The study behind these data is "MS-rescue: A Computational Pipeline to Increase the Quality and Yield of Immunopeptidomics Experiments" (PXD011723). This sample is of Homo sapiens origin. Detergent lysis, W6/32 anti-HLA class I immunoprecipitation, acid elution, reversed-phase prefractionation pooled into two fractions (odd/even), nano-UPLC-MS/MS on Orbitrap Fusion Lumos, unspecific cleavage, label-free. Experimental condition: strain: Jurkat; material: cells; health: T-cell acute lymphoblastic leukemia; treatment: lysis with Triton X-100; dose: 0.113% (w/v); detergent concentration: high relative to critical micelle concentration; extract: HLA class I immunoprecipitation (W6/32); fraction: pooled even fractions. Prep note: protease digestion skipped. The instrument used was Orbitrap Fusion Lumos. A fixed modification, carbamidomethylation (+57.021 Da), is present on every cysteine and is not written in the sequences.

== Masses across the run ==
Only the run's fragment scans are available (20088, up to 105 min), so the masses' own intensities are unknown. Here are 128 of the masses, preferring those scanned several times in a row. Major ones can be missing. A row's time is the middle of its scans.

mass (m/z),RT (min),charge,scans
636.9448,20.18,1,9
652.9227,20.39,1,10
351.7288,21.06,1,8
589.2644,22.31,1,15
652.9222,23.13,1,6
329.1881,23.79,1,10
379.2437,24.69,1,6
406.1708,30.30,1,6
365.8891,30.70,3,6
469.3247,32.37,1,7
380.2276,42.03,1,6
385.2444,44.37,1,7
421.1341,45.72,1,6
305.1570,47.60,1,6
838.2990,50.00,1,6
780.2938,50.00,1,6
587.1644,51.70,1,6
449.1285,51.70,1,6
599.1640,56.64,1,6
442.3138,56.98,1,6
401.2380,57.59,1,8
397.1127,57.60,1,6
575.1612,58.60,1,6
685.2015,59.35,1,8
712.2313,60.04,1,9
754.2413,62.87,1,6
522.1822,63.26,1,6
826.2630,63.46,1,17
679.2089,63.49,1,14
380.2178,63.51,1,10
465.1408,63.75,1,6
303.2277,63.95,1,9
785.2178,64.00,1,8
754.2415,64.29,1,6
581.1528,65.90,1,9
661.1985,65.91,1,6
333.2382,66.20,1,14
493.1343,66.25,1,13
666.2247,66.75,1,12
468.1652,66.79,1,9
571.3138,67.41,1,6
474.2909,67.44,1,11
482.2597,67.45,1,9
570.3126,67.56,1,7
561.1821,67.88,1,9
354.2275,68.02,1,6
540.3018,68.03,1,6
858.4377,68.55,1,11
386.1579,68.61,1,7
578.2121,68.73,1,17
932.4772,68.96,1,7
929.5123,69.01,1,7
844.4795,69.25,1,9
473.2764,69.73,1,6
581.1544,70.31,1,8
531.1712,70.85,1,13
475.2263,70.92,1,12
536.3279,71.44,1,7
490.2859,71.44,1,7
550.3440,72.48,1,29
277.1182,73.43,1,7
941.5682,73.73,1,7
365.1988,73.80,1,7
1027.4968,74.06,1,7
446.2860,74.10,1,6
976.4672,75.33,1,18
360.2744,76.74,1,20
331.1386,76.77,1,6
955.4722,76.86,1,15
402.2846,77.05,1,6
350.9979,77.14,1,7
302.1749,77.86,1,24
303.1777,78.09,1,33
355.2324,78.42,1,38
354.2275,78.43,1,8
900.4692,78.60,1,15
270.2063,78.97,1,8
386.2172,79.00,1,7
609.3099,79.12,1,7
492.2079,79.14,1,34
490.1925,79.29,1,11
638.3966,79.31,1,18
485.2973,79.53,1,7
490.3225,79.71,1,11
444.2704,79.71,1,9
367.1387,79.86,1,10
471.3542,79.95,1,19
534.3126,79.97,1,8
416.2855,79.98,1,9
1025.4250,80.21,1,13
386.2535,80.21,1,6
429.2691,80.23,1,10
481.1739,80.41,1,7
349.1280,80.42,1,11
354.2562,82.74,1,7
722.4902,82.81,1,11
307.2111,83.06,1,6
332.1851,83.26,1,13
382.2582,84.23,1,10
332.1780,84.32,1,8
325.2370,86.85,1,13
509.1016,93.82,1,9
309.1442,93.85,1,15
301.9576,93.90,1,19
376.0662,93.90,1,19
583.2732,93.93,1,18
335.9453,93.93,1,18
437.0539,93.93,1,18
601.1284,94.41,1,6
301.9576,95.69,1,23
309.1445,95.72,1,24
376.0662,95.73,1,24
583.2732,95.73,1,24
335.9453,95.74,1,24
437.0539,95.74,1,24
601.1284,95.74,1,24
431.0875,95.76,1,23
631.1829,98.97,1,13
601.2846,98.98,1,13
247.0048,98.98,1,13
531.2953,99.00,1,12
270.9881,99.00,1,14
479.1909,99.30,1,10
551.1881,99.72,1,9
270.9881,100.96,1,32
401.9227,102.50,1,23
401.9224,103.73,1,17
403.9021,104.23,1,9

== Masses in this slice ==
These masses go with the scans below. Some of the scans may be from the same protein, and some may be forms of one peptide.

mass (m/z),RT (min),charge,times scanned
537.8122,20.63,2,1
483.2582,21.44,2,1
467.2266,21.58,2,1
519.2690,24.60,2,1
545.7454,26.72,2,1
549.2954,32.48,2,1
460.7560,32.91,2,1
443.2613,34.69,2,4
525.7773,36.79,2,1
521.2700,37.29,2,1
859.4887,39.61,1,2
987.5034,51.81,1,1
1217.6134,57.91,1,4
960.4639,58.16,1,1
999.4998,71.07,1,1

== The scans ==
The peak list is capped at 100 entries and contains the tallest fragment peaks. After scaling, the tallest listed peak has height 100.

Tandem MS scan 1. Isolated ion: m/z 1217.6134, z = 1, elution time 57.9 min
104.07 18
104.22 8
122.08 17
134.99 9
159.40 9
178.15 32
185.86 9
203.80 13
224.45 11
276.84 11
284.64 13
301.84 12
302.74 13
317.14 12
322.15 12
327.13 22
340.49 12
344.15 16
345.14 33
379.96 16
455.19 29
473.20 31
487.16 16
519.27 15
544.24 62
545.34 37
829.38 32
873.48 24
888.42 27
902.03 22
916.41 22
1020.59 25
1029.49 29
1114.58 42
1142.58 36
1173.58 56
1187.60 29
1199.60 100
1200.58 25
What each peak is:
mz,ion
545.34,y5
873.48,y8 +QAE
345.14,b3 +[+42.0106]-SNT
473.20,b4 +Q
544.24,b5 +A
829.38,b7 +ER
916.41,b8 +S
1029.49,b9 +I
1142.58,b10 +I
317.14,a3
888.42,a8
1114.58,a10
1199.60,prec-H2O
1200.58,prec-NH3
344.15,int(NTQ)
Best match: [+42.0106]-SNTQAERSIIG
Match probability: 99%
From: Protein S100-A7A (S100A7A, Q86SG5) (or a close relative)

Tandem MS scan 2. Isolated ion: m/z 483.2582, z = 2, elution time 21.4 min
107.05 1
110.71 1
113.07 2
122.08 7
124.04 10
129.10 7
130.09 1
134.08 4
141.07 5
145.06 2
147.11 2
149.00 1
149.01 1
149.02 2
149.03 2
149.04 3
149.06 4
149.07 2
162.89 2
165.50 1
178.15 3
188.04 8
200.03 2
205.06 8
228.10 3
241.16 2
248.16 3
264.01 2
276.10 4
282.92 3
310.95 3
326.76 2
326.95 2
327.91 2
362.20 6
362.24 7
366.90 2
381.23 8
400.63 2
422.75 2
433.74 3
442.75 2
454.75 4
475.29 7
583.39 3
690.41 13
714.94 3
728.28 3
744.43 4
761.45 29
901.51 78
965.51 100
What each peak is:
mz,ion
147.11,y1 +K
248.16,y2 +T
362.20,y3 +N
475.29,y4 +I
690.41,y6 +SK
761.45,y7 +A
381.23,y7^2
454.75,y8^2 +M[+15.9949]
205.06,b2 +GM[+15.9949]
276.10,b3 +A
129.10,y1-H2O
130.09,y1-NH3
744.43,y7-NH3
422.75,y8-CH4SO^2
141.07,b2-CH4SO
965.51,prec
Best match: GM[+15.9949]ASKINTK
Match probability: 99%
From: General transcription factor II-I (GTF2I, P78347)

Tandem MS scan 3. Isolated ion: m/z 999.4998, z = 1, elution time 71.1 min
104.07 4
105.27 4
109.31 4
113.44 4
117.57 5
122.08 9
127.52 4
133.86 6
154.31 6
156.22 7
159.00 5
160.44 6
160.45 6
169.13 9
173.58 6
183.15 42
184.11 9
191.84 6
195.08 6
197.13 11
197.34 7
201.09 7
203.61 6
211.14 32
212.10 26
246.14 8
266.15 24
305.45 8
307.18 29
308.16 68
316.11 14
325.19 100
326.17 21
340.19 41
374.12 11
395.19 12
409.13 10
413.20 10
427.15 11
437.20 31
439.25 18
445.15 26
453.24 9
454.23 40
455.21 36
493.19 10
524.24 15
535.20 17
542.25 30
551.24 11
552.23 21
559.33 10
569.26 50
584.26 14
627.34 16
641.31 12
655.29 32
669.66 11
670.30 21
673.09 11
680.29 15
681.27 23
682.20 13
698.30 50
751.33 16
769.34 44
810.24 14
What each peak is:
mz,ion
212.10,b2 +NP
325.19,b3 +I
454.23,b4 +E
569.26,b5 +D
698.30,b6 +E
769.34,b7 +A
437.20,b4-NH3
551.24,b5-H2O
552.23,b5-NH3
680.29,b6-H2O
681.27,b6-NH3
751.33,b7-H2O
184.11,a2
670.30,a6
316.11,int(DEA)
340.19,int(PIE)
374.12,int(EDE)
445.15,int(EDEA)
455.21,int(PIED)
584.26,int(PIEDE)
655.29,int(PIEDEA)
Best match: NPIEDEAVI
Match probability: 99%
From: RNA cytosine C(5)-methyltransferase NSUN2 (NSUN2, Q08J23)

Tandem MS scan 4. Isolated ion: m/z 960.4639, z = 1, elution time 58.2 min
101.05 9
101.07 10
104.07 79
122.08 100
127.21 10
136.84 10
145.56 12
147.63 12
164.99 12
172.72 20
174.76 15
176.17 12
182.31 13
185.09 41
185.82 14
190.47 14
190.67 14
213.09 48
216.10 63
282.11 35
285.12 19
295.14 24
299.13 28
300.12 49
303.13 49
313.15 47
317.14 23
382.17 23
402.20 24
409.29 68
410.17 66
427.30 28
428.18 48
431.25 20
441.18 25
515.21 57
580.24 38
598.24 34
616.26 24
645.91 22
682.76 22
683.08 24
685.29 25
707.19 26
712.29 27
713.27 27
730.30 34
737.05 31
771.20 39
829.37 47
What each peak is:
mz,ion
213.09,b2 +DP
300.12,b3 +S
428.18,b4 +Q
515.21,b5 +S
616.26,b6 +T
730.30,b7 +N
829.37,b8 +V
410.17,b4-H2O
598.24,b6-H2O
712.29,b7-H2O
713.27,b7-NH3
185.09,a2
285.12,int(SQS-H2O)
295.14,int(PSQ-H2O)
299.13,int(QST-H2O)
303.13,int(SQS)
313.15,int(PSQ)
317.14,int(QST)
402.20,int(STNV)
101.07,immonium Q
Best match: DPSQSTNVL
Match probability: 99%
From: Immunoglobulin G-binding protein A (spa, P38507, Staphylococcus aureus), a common contaminant

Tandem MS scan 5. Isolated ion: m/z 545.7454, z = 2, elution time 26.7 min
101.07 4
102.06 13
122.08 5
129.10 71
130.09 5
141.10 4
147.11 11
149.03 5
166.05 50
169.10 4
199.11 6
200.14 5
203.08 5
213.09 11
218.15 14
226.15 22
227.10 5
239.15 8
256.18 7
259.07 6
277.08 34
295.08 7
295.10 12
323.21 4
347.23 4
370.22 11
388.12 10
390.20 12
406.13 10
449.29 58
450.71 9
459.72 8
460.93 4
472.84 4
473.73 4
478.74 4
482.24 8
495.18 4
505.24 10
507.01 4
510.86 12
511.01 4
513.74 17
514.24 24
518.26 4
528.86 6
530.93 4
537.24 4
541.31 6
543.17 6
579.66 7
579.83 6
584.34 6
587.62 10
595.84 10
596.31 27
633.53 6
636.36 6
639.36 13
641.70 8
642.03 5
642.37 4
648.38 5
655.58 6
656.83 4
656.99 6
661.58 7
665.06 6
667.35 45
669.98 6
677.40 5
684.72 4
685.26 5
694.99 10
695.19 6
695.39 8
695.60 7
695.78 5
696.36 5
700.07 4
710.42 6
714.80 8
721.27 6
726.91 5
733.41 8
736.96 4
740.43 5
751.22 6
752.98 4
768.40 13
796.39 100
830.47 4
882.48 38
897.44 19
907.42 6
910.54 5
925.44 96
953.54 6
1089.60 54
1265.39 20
What each peak is:
mz,ion
166.05,y1 +M[+15.9949]
295.10,y2 +E
495.18,y4 +AE
721.27,y6 +PE
256.18,b2 +VR
370.22,b3 +N
596.31,b5 +PE
667.35,b6 +A
796.39,b7 +E
925.44,b8 +E
277.08,y2-H2O
406.13,y3-H2O
239.15,b2-NH3
907.42,b8-H2O
639.36,a6
768.40,a7
897.44,a8
513.74,prec-CH4SO^2
537.24,prec-NH3^2
102.06,immonium E
Best match: VRNPEAEEM[+15.9949]
Match probability: 99%
From: CUE domain-containing protein 2 (CUEDC2, Q9H467)

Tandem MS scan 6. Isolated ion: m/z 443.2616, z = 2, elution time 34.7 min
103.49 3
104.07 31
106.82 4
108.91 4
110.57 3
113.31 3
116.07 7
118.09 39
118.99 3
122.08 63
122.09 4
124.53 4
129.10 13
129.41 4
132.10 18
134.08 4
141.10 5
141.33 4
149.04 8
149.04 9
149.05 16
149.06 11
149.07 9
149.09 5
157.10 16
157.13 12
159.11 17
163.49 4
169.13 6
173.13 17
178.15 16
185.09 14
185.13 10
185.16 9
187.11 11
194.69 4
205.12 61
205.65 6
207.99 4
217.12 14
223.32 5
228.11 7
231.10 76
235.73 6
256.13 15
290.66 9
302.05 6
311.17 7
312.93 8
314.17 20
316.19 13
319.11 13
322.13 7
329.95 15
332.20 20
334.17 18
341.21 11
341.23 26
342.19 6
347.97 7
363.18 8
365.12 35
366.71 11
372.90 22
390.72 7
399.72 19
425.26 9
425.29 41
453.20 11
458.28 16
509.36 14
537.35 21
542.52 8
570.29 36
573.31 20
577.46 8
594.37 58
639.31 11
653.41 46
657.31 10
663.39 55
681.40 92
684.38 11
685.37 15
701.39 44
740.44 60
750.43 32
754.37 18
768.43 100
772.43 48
What each peak is:
mz,ion
118.09,y1 +V
205.12,y2 +S
701.39,y7
772.43,y8 +A
185.13,b2 +IA
341.23,b3 +R
537.35,b5 +PV
594.37,b6 +G
681.40,b7 +S
341.21,b7^2
768.43,b8 +S
187.11,y2-H2O
663.39,b7-H2O
332.20,b7-H2O^2
750.43,b8-H2O
157.13,a2
509.36,a5
653.41,a7
740.44,a8
Best match: IARPVGSSV
Match probability: 99%
From: Fibroblast growth factor receptor-like 1 (FGFRL1, Q8N441)

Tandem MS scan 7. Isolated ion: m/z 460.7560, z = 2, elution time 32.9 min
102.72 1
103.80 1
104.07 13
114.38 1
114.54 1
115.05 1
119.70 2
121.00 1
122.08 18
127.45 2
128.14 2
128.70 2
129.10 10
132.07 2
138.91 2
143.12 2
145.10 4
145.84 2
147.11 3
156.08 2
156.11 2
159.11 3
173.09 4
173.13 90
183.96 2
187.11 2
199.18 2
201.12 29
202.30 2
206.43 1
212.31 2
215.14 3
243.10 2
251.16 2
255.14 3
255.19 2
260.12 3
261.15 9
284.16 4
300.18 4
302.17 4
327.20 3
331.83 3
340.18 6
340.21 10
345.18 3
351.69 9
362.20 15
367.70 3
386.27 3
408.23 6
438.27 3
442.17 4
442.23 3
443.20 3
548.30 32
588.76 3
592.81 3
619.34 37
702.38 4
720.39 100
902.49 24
What each peak is:
mz,ion
147.11,y1 +K
261.15,y2 +N
362.20,y3 +T
548.30,y5 +SV
619.34,y6 +A
720.39,y7 +T
201.12,b2 +SL
302.17,b3 +T
129.10,y1-H2O
345.18,y3-NH3
702.38,y7-H2O
351.69,y7-H2O^2
408.23,y8-H2O^2
284.16,b3-H2O
442.23,b5-H2O
173.13,a2
145.10,int(TA-CO)
159.11,int(SV-CO)
173.09,int(TA)
187.11,int(SV)
215.14,int(LT)
260.12,int(TAS)
Best match: SLTASVTNK
Match probability: 99%
From: Nuclear pore membrane glycoprotein 210 (NUP210, Q8TEM1)

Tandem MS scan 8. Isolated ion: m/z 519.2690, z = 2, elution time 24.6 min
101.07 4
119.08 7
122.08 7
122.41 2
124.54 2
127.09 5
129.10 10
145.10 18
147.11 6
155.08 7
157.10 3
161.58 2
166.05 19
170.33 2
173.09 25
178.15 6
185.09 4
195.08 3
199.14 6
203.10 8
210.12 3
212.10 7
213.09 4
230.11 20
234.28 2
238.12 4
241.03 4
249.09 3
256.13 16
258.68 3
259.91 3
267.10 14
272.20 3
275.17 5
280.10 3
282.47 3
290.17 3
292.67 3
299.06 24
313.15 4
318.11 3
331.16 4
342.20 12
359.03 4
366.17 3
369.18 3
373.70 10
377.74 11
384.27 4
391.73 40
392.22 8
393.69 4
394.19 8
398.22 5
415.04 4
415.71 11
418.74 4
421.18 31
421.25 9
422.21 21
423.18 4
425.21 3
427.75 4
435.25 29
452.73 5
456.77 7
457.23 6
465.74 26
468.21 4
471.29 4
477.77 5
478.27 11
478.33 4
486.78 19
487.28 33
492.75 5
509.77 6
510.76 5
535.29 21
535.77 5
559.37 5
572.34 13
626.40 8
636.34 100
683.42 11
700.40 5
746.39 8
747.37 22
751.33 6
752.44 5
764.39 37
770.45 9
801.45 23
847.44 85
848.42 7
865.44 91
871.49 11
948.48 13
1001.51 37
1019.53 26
What each peak is:
mz,ion
147.11,y1 +K
275.17,y2 +Q
422.21,y3 +M[+15.9949]
535.29,y4 +I
636.34,y5 +T
764.39,y6 +Q
865.44,y7 +T
173.09,b2 +AT
129.10,y1-H2O
471.29,y4-CH4SO
572.34,y5-CH4SO
700.40,y6-CH4SO
746.39,y6-H2O
747.37,y6-NH3
373.70,y6-H2O^2
801.45,y7-CH4SO
847.44,y7-H2O
848.42,y7-NH3
948.48,y8-H2O
155.08,b2-H2O
256.13,b3-H2O
145.10,a2
185.09,int(TT-H2O)
203.10,int(TT)
212.10,int(TQ-H2O)
230.11,int(TQ)
313.15,int(TTQ-H2O)
331.16,int(TTQ)
101.07,immonium Q
Best match: ATTQTIM[+15.9949]QK
Match probability: 99%
From: DNA repair protein XRCC2 (XRCC2, O43543)

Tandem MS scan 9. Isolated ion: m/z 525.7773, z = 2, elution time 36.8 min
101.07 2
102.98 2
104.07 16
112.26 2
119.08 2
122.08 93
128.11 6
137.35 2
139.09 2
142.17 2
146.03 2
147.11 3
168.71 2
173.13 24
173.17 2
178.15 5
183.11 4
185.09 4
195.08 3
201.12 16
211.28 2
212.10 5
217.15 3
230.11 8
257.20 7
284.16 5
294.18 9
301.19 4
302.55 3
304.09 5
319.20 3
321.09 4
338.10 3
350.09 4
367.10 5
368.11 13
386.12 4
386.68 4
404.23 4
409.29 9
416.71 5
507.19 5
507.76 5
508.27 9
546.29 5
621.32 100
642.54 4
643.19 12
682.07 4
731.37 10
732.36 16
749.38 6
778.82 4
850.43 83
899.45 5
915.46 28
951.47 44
What each peak is:
mz,ion
147.11,y1 +K
294.18,y2 +F
621.32,y5 +PTE
749.38,y6 +Q
850.43,y7 +T
951.47,y8 +T
201.12,b2 +VT
731.37,y6-H2O
732.36,y6-NH3
416.71,y7-H2O^2
183.11,b2-H2O
284.16,b3-H2O
173.13,a2
212.10,int(TQ-H2O)
230.11,int(TQ)
101.07,immonium Q
Best match: VTTQPTEFK
Match probability: 99%
From: Polymerase delta-interacting protein 3 (POLDIP3, Q9BY77)

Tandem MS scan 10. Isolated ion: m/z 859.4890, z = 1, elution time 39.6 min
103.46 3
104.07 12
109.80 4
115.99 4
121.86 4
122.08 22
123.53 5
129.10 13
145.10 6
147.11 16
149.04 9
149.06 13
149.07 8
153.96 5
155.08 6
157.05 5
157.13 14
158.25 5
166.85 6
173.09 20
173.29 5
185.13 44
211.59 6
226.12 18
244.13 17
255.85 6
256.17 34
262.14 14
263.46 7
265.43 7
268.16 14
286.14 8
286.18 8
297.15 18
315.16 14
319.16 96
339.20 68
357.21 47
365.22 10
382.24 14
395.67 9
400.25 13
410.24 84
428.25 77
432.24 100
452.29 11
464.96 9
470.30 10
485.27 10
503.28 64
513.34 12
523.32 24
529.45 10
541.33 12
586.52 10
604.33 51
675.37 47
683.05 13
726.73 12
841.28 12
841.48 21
What each peak is:
mz,ion
147.11,y1 +K
262.14,y2 +D
319.16,y3 +G
432.24,y4 +L
503.28,y5 +A
604.33,y6 +T
675.37,y7 +A
185.13,b2 +AL
256.17,b3 +A
357.21,b4 +T
428.25,b5 +A
541.33,b6 +L
129.10,y1-H2O
244.13,y2-H2O
485.27,y5-H2O
339.20,b4-H2O
410.24,b5-H2O
523.32,b6-H2O
157.13,a2
400.25,a5
513.34,a6
841.48,prec-H2O
145.10,int(AT-CO)
155.08,int(AT-H2O)
173.09,int(AT)
268.16,int(LAT-H2O)
286.14,int(LGD)
286.18,int(LAT)
Best match: ALATALGDK
Match probability: 99%
From: Lamin-B1 (LMNB1, P20700)

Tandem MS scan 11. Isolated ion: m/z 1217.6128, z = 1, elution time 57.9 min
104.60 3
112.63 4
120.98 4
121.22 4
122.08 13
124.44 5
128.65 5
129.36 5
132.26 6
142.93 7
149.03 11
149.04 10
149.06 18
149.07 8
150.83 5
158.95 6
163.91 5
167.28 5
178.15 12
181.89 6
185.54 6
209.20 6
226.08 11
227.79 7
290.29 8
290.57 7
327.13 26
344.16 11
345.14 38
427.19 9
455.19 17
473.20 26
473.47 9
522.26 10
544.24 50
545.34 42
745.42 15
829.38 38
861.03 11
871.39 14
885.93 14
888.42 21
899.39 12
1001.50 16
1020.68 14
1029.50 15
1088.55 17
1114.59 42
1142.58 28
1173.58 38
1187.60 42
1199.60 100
The same precursor as scan 1 and at about the same time. Shared peaks include that scan's b3, b4, b5, b7, b9, b10 and y5.
What each peak is:
mz,ion
545.34,y5
745.42,y7 +AE
345.14,b3 +[+42.0106]-SNT
473.20,b4 +Q
544.24,b5 +A
829.38,b7 +ER
1029.50,b9 +SI
1142.58,b10 +I
899.39,b8-NH3
1001.50,a9
1114.59,a10
1199.60,prec-H2O
344.16,int(NTQ)
Best match: [+42.0106]-SNTQAERSIIG
Match probability: 99%
From: Protein S100-A7A (S100A7A, Q86SG5) (or a close relative)

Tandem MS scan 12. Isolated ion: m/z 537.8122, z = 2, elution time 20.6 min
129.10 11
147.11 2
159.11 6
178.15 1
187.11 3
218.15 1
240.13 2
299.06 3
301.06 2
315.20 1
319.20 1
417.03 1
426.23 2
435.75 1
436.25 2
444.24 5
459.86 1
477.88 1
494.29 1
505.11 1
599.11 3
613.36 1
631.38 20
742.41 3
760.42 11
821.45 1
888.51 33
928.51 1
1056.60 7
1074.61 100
What each peak is:
mz,ion
147.11,y1 +K
218.15,y2 +A
319.20,y3 +T
631.38,y6 +PSK
760.42,y7 +E
888.51,y8 +K
494.29,y9^2 +V
187.11,b2 +SV
315.20,b3 +K
444.24,b4 +E
928.51,b9
129.10,y1-H2O
613.36,y6-H2O
742.41,y7-H2O
435.75,y8-H2O^2
436.25,y8-NH3^2
426.23,b4-H2O
159.11,a2
1074.61,prec
Best match: SVKEPSKTAK
Match probability: 99%
From: Centrosomal protein of 78 kDa (CEP78, Q5JTW2)

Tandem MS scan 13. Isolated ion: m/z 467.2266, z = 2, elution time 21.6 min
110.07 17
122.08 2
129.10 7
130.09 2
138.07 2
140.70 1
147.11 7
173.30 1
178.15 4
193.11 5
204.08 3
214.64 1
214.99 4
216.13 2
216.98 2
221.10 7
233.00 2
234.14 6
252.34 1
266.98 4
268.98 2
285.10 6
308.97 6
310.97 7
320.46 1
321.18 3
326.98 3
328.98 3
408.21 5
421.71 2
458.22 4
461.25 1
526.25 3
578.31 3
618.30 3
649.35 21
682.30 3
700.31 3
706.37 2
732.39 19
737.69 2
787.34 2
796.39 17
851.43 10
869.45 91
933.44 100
What each peak is:
mz,ion
147.11,y1 +K
234.14,y2 +S
321.18,y3 +S
408.21,y4 +S
578.31,y6 +GL
649.35,y7 +A
796.39,y8 +M[+15.9949]
285.10,b2 +HM[+15.9949]
526.25,b5 +AGL
700.31,b7 +SS
787.34,b8 +S
129.10,y1-H2O
130.09,y1-NH3
216.13,y2-H2O
732.39,y8-CH4SO
221.10,b2-CH4SO
682.30,b7-H2O
458.22,prec-H2O^2
933.44,prec
110.07,immonium H
Best match: HM[+15.9949]AGLSSSK
Match probability: 99%
From: Polymerase delta-interacting protein 3 (POLDIP3, Q9BY77)

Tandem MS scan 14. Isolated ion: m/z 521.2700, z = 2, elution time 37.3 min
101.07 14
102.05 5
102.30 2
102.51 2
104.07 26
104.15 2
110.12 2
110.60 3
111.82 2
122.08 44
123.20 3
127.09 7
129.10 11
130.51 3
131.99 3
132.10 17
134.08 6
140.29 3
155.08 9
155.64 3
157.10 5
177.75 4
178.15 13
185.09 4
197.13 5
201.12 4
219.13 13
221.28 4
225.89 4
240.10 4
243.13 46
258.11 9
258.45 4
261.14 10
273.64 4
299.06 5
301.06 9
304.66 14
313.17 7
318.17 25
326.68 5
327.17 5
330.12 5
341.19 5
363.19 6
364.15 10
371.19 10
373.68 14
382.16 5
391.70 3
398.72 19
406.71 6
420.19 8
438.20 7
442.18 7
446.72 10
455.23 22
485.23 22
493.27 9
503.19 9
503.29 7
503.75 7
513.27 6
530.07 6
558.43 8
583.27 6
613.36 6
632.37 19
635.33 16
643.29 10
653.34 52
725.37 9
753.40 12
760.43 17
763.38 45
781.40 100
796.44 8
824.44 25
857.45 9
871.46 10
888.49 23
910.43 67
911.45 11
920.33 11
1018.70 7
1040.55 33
What each peak is:
mz,ion
132.10,y1 +L
261.14,y2 +E
857.45,y7
185.09,b2 +SP
341.19,b3 +R
455.23,b4 +N
653.34,b6 +PT
327.17,b6^2
781.40,b7 +Q
910.43,b8 +E
243.13,y2-H2O
371.19,y3-H2O
438.20,b4-NH3
635.33,b6-H2O
318.17,b6-H2O^2
763.38,b7-H2O
446.72,b8-H2O^2
157.10,a2
753.40,a7
240.10,int(QE-H2O)
258.11,int(QE)
101.07,immonium Q
102.05,immonium E
Best match: SPRNPTQEL
Match probability: 99%
From: Serine/threonine-protein kinase DCLK3 (DCLK3, Q9C098)

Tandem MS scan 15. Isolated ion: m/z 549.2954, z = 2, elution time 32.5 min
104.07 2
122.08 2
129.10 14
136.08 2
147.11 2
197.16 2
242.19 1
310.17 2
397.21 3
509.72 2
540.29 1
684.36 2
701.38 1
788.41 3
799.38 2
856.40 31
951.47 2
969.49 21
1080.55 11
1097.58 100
What each peak is:
mz,ion
147.11,y1 +K
310.17,y2 +Y
397.21,y3 +S
684.36,y6 +TSV
799.38,y7 +D
856.40,y8 +G
969.49,y9 +I
242.19,b2 +KI
701.38,b7
788.41,b8 +S
951.47,b9 +Y
129.10,y1-H2O
540.29,prec-H2O^2
1097.58,prec
136.08,immonium Y
Best match: KIGDTSVSYK
Match probability: 99%
From: Lamin-B1 (LMNB1, P20700)

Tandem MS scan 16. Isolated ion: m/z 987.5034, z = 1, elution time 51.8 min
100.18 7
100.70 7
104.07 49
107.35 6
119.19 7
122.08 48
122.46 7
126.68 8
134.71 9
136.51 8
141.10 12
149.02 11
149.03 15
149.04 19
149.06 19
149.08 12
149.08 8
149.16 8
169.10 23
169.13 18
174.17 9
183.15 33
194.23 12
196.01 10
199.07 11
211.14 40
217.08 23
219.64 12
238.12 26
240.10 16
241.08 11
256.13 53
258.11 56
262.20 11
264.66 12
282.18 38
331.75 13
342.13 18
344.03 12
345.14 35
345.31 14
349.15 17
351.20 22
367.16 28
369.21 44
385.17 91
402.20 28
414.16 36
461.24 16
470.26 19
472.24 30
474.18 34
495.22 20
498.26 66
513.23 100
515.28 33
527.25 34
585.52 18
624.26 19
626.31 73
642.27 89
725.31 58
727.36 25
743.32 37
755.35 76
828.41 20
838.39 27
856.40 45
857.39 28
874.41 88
What each peak is:
mz,ion
874.41,y8
211.14,b2 +IP
282.18,b3 +A
369.21,b4 +S
498.26,b5 +E
626.31,b6 +Q
755.35,b7 +E
856.40,b8 +T
472.24,y4-H2O
857.39,y8-NH3
351.20,b4-H2O
838.39,b8-H2O
183.15,a2
470.26,a5
727.36,a7
828.41,a8
238.12,int(PAS-H2O)
256.13,int(PAS)
345.14,int(SEQ)
385.17,int(PASE)
474.18,int(SEQE)
513.23,int(PASEQ)
642.27,int(PASEQE)
Best match: IPASEQETL
Match probability: 99%
From: E3 ubiquitin-protein ligase Mdm2 (MDM2, Q00987)

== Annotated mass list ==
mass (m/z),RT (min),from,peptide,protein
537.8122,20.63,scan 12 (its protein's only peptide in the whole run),SVKEPSKTAK,CEP78 (rests on one peptide)
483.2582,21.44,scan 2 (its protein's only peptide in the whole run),GM[+15.9949]ASKINTK,GTF2I (rests on one peptide)
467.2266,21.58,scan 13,HM[+15.9949]AGLSSSK,POLDIP3
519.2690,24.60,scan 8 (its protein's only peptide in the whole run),ATTQTIM[+15.9949]QK,XRCC2 (rests on one peptide)
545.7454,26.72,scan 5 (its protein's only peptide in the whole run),VRNPEAEEM[+15.9949],CUEDC2 (rests on one peptide)
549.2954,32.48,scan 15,KIGDTSVSYK,LMNB1
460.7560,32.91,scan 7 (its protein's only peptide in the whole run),SLTASVTNK,NUP210 (rests on one peptide)
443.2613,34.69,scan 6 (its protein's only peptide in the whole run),IARPVGSSV,FGFRL1 (rests on one peptide)
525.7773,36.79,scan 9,VTTQPTEFK,POLDIP3
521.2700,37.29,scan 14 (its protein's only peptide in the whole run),SPRNPTQEL,DCLK3 (rests on one peptide)
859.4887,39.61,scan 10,ALATALGDK,LMNB1
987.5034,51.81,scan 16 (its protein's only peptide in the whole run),IPASEQETL,MDM2 (rests on one peptide)
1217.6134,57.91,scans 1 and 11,[+42.0106]-SNTQAERSIIG,S100A7A (or a close relative)
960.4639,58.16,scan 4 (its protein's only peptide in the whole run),DPSQSTNVL,"spa of Staphylococcus aureus, a contaminant (rests on one peptide)"
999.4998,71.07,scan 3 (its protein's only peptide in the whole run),NPIEDEAVI,NSUN2 (rests on one peptide)

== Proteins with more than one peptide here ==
- Scans 9 and 13: 2 peptides of Polymerase delta-interacting protein 3 (POLDIP3, Q9BY77). These scans cover residues 210-218 and 410-418 of its 421 residues.
- Scans 10 and 15: 2 peptides of Lamin-B1 (LMNB1, P20700). These scans cover residues 148-156 and 474-483 of its 586 residues.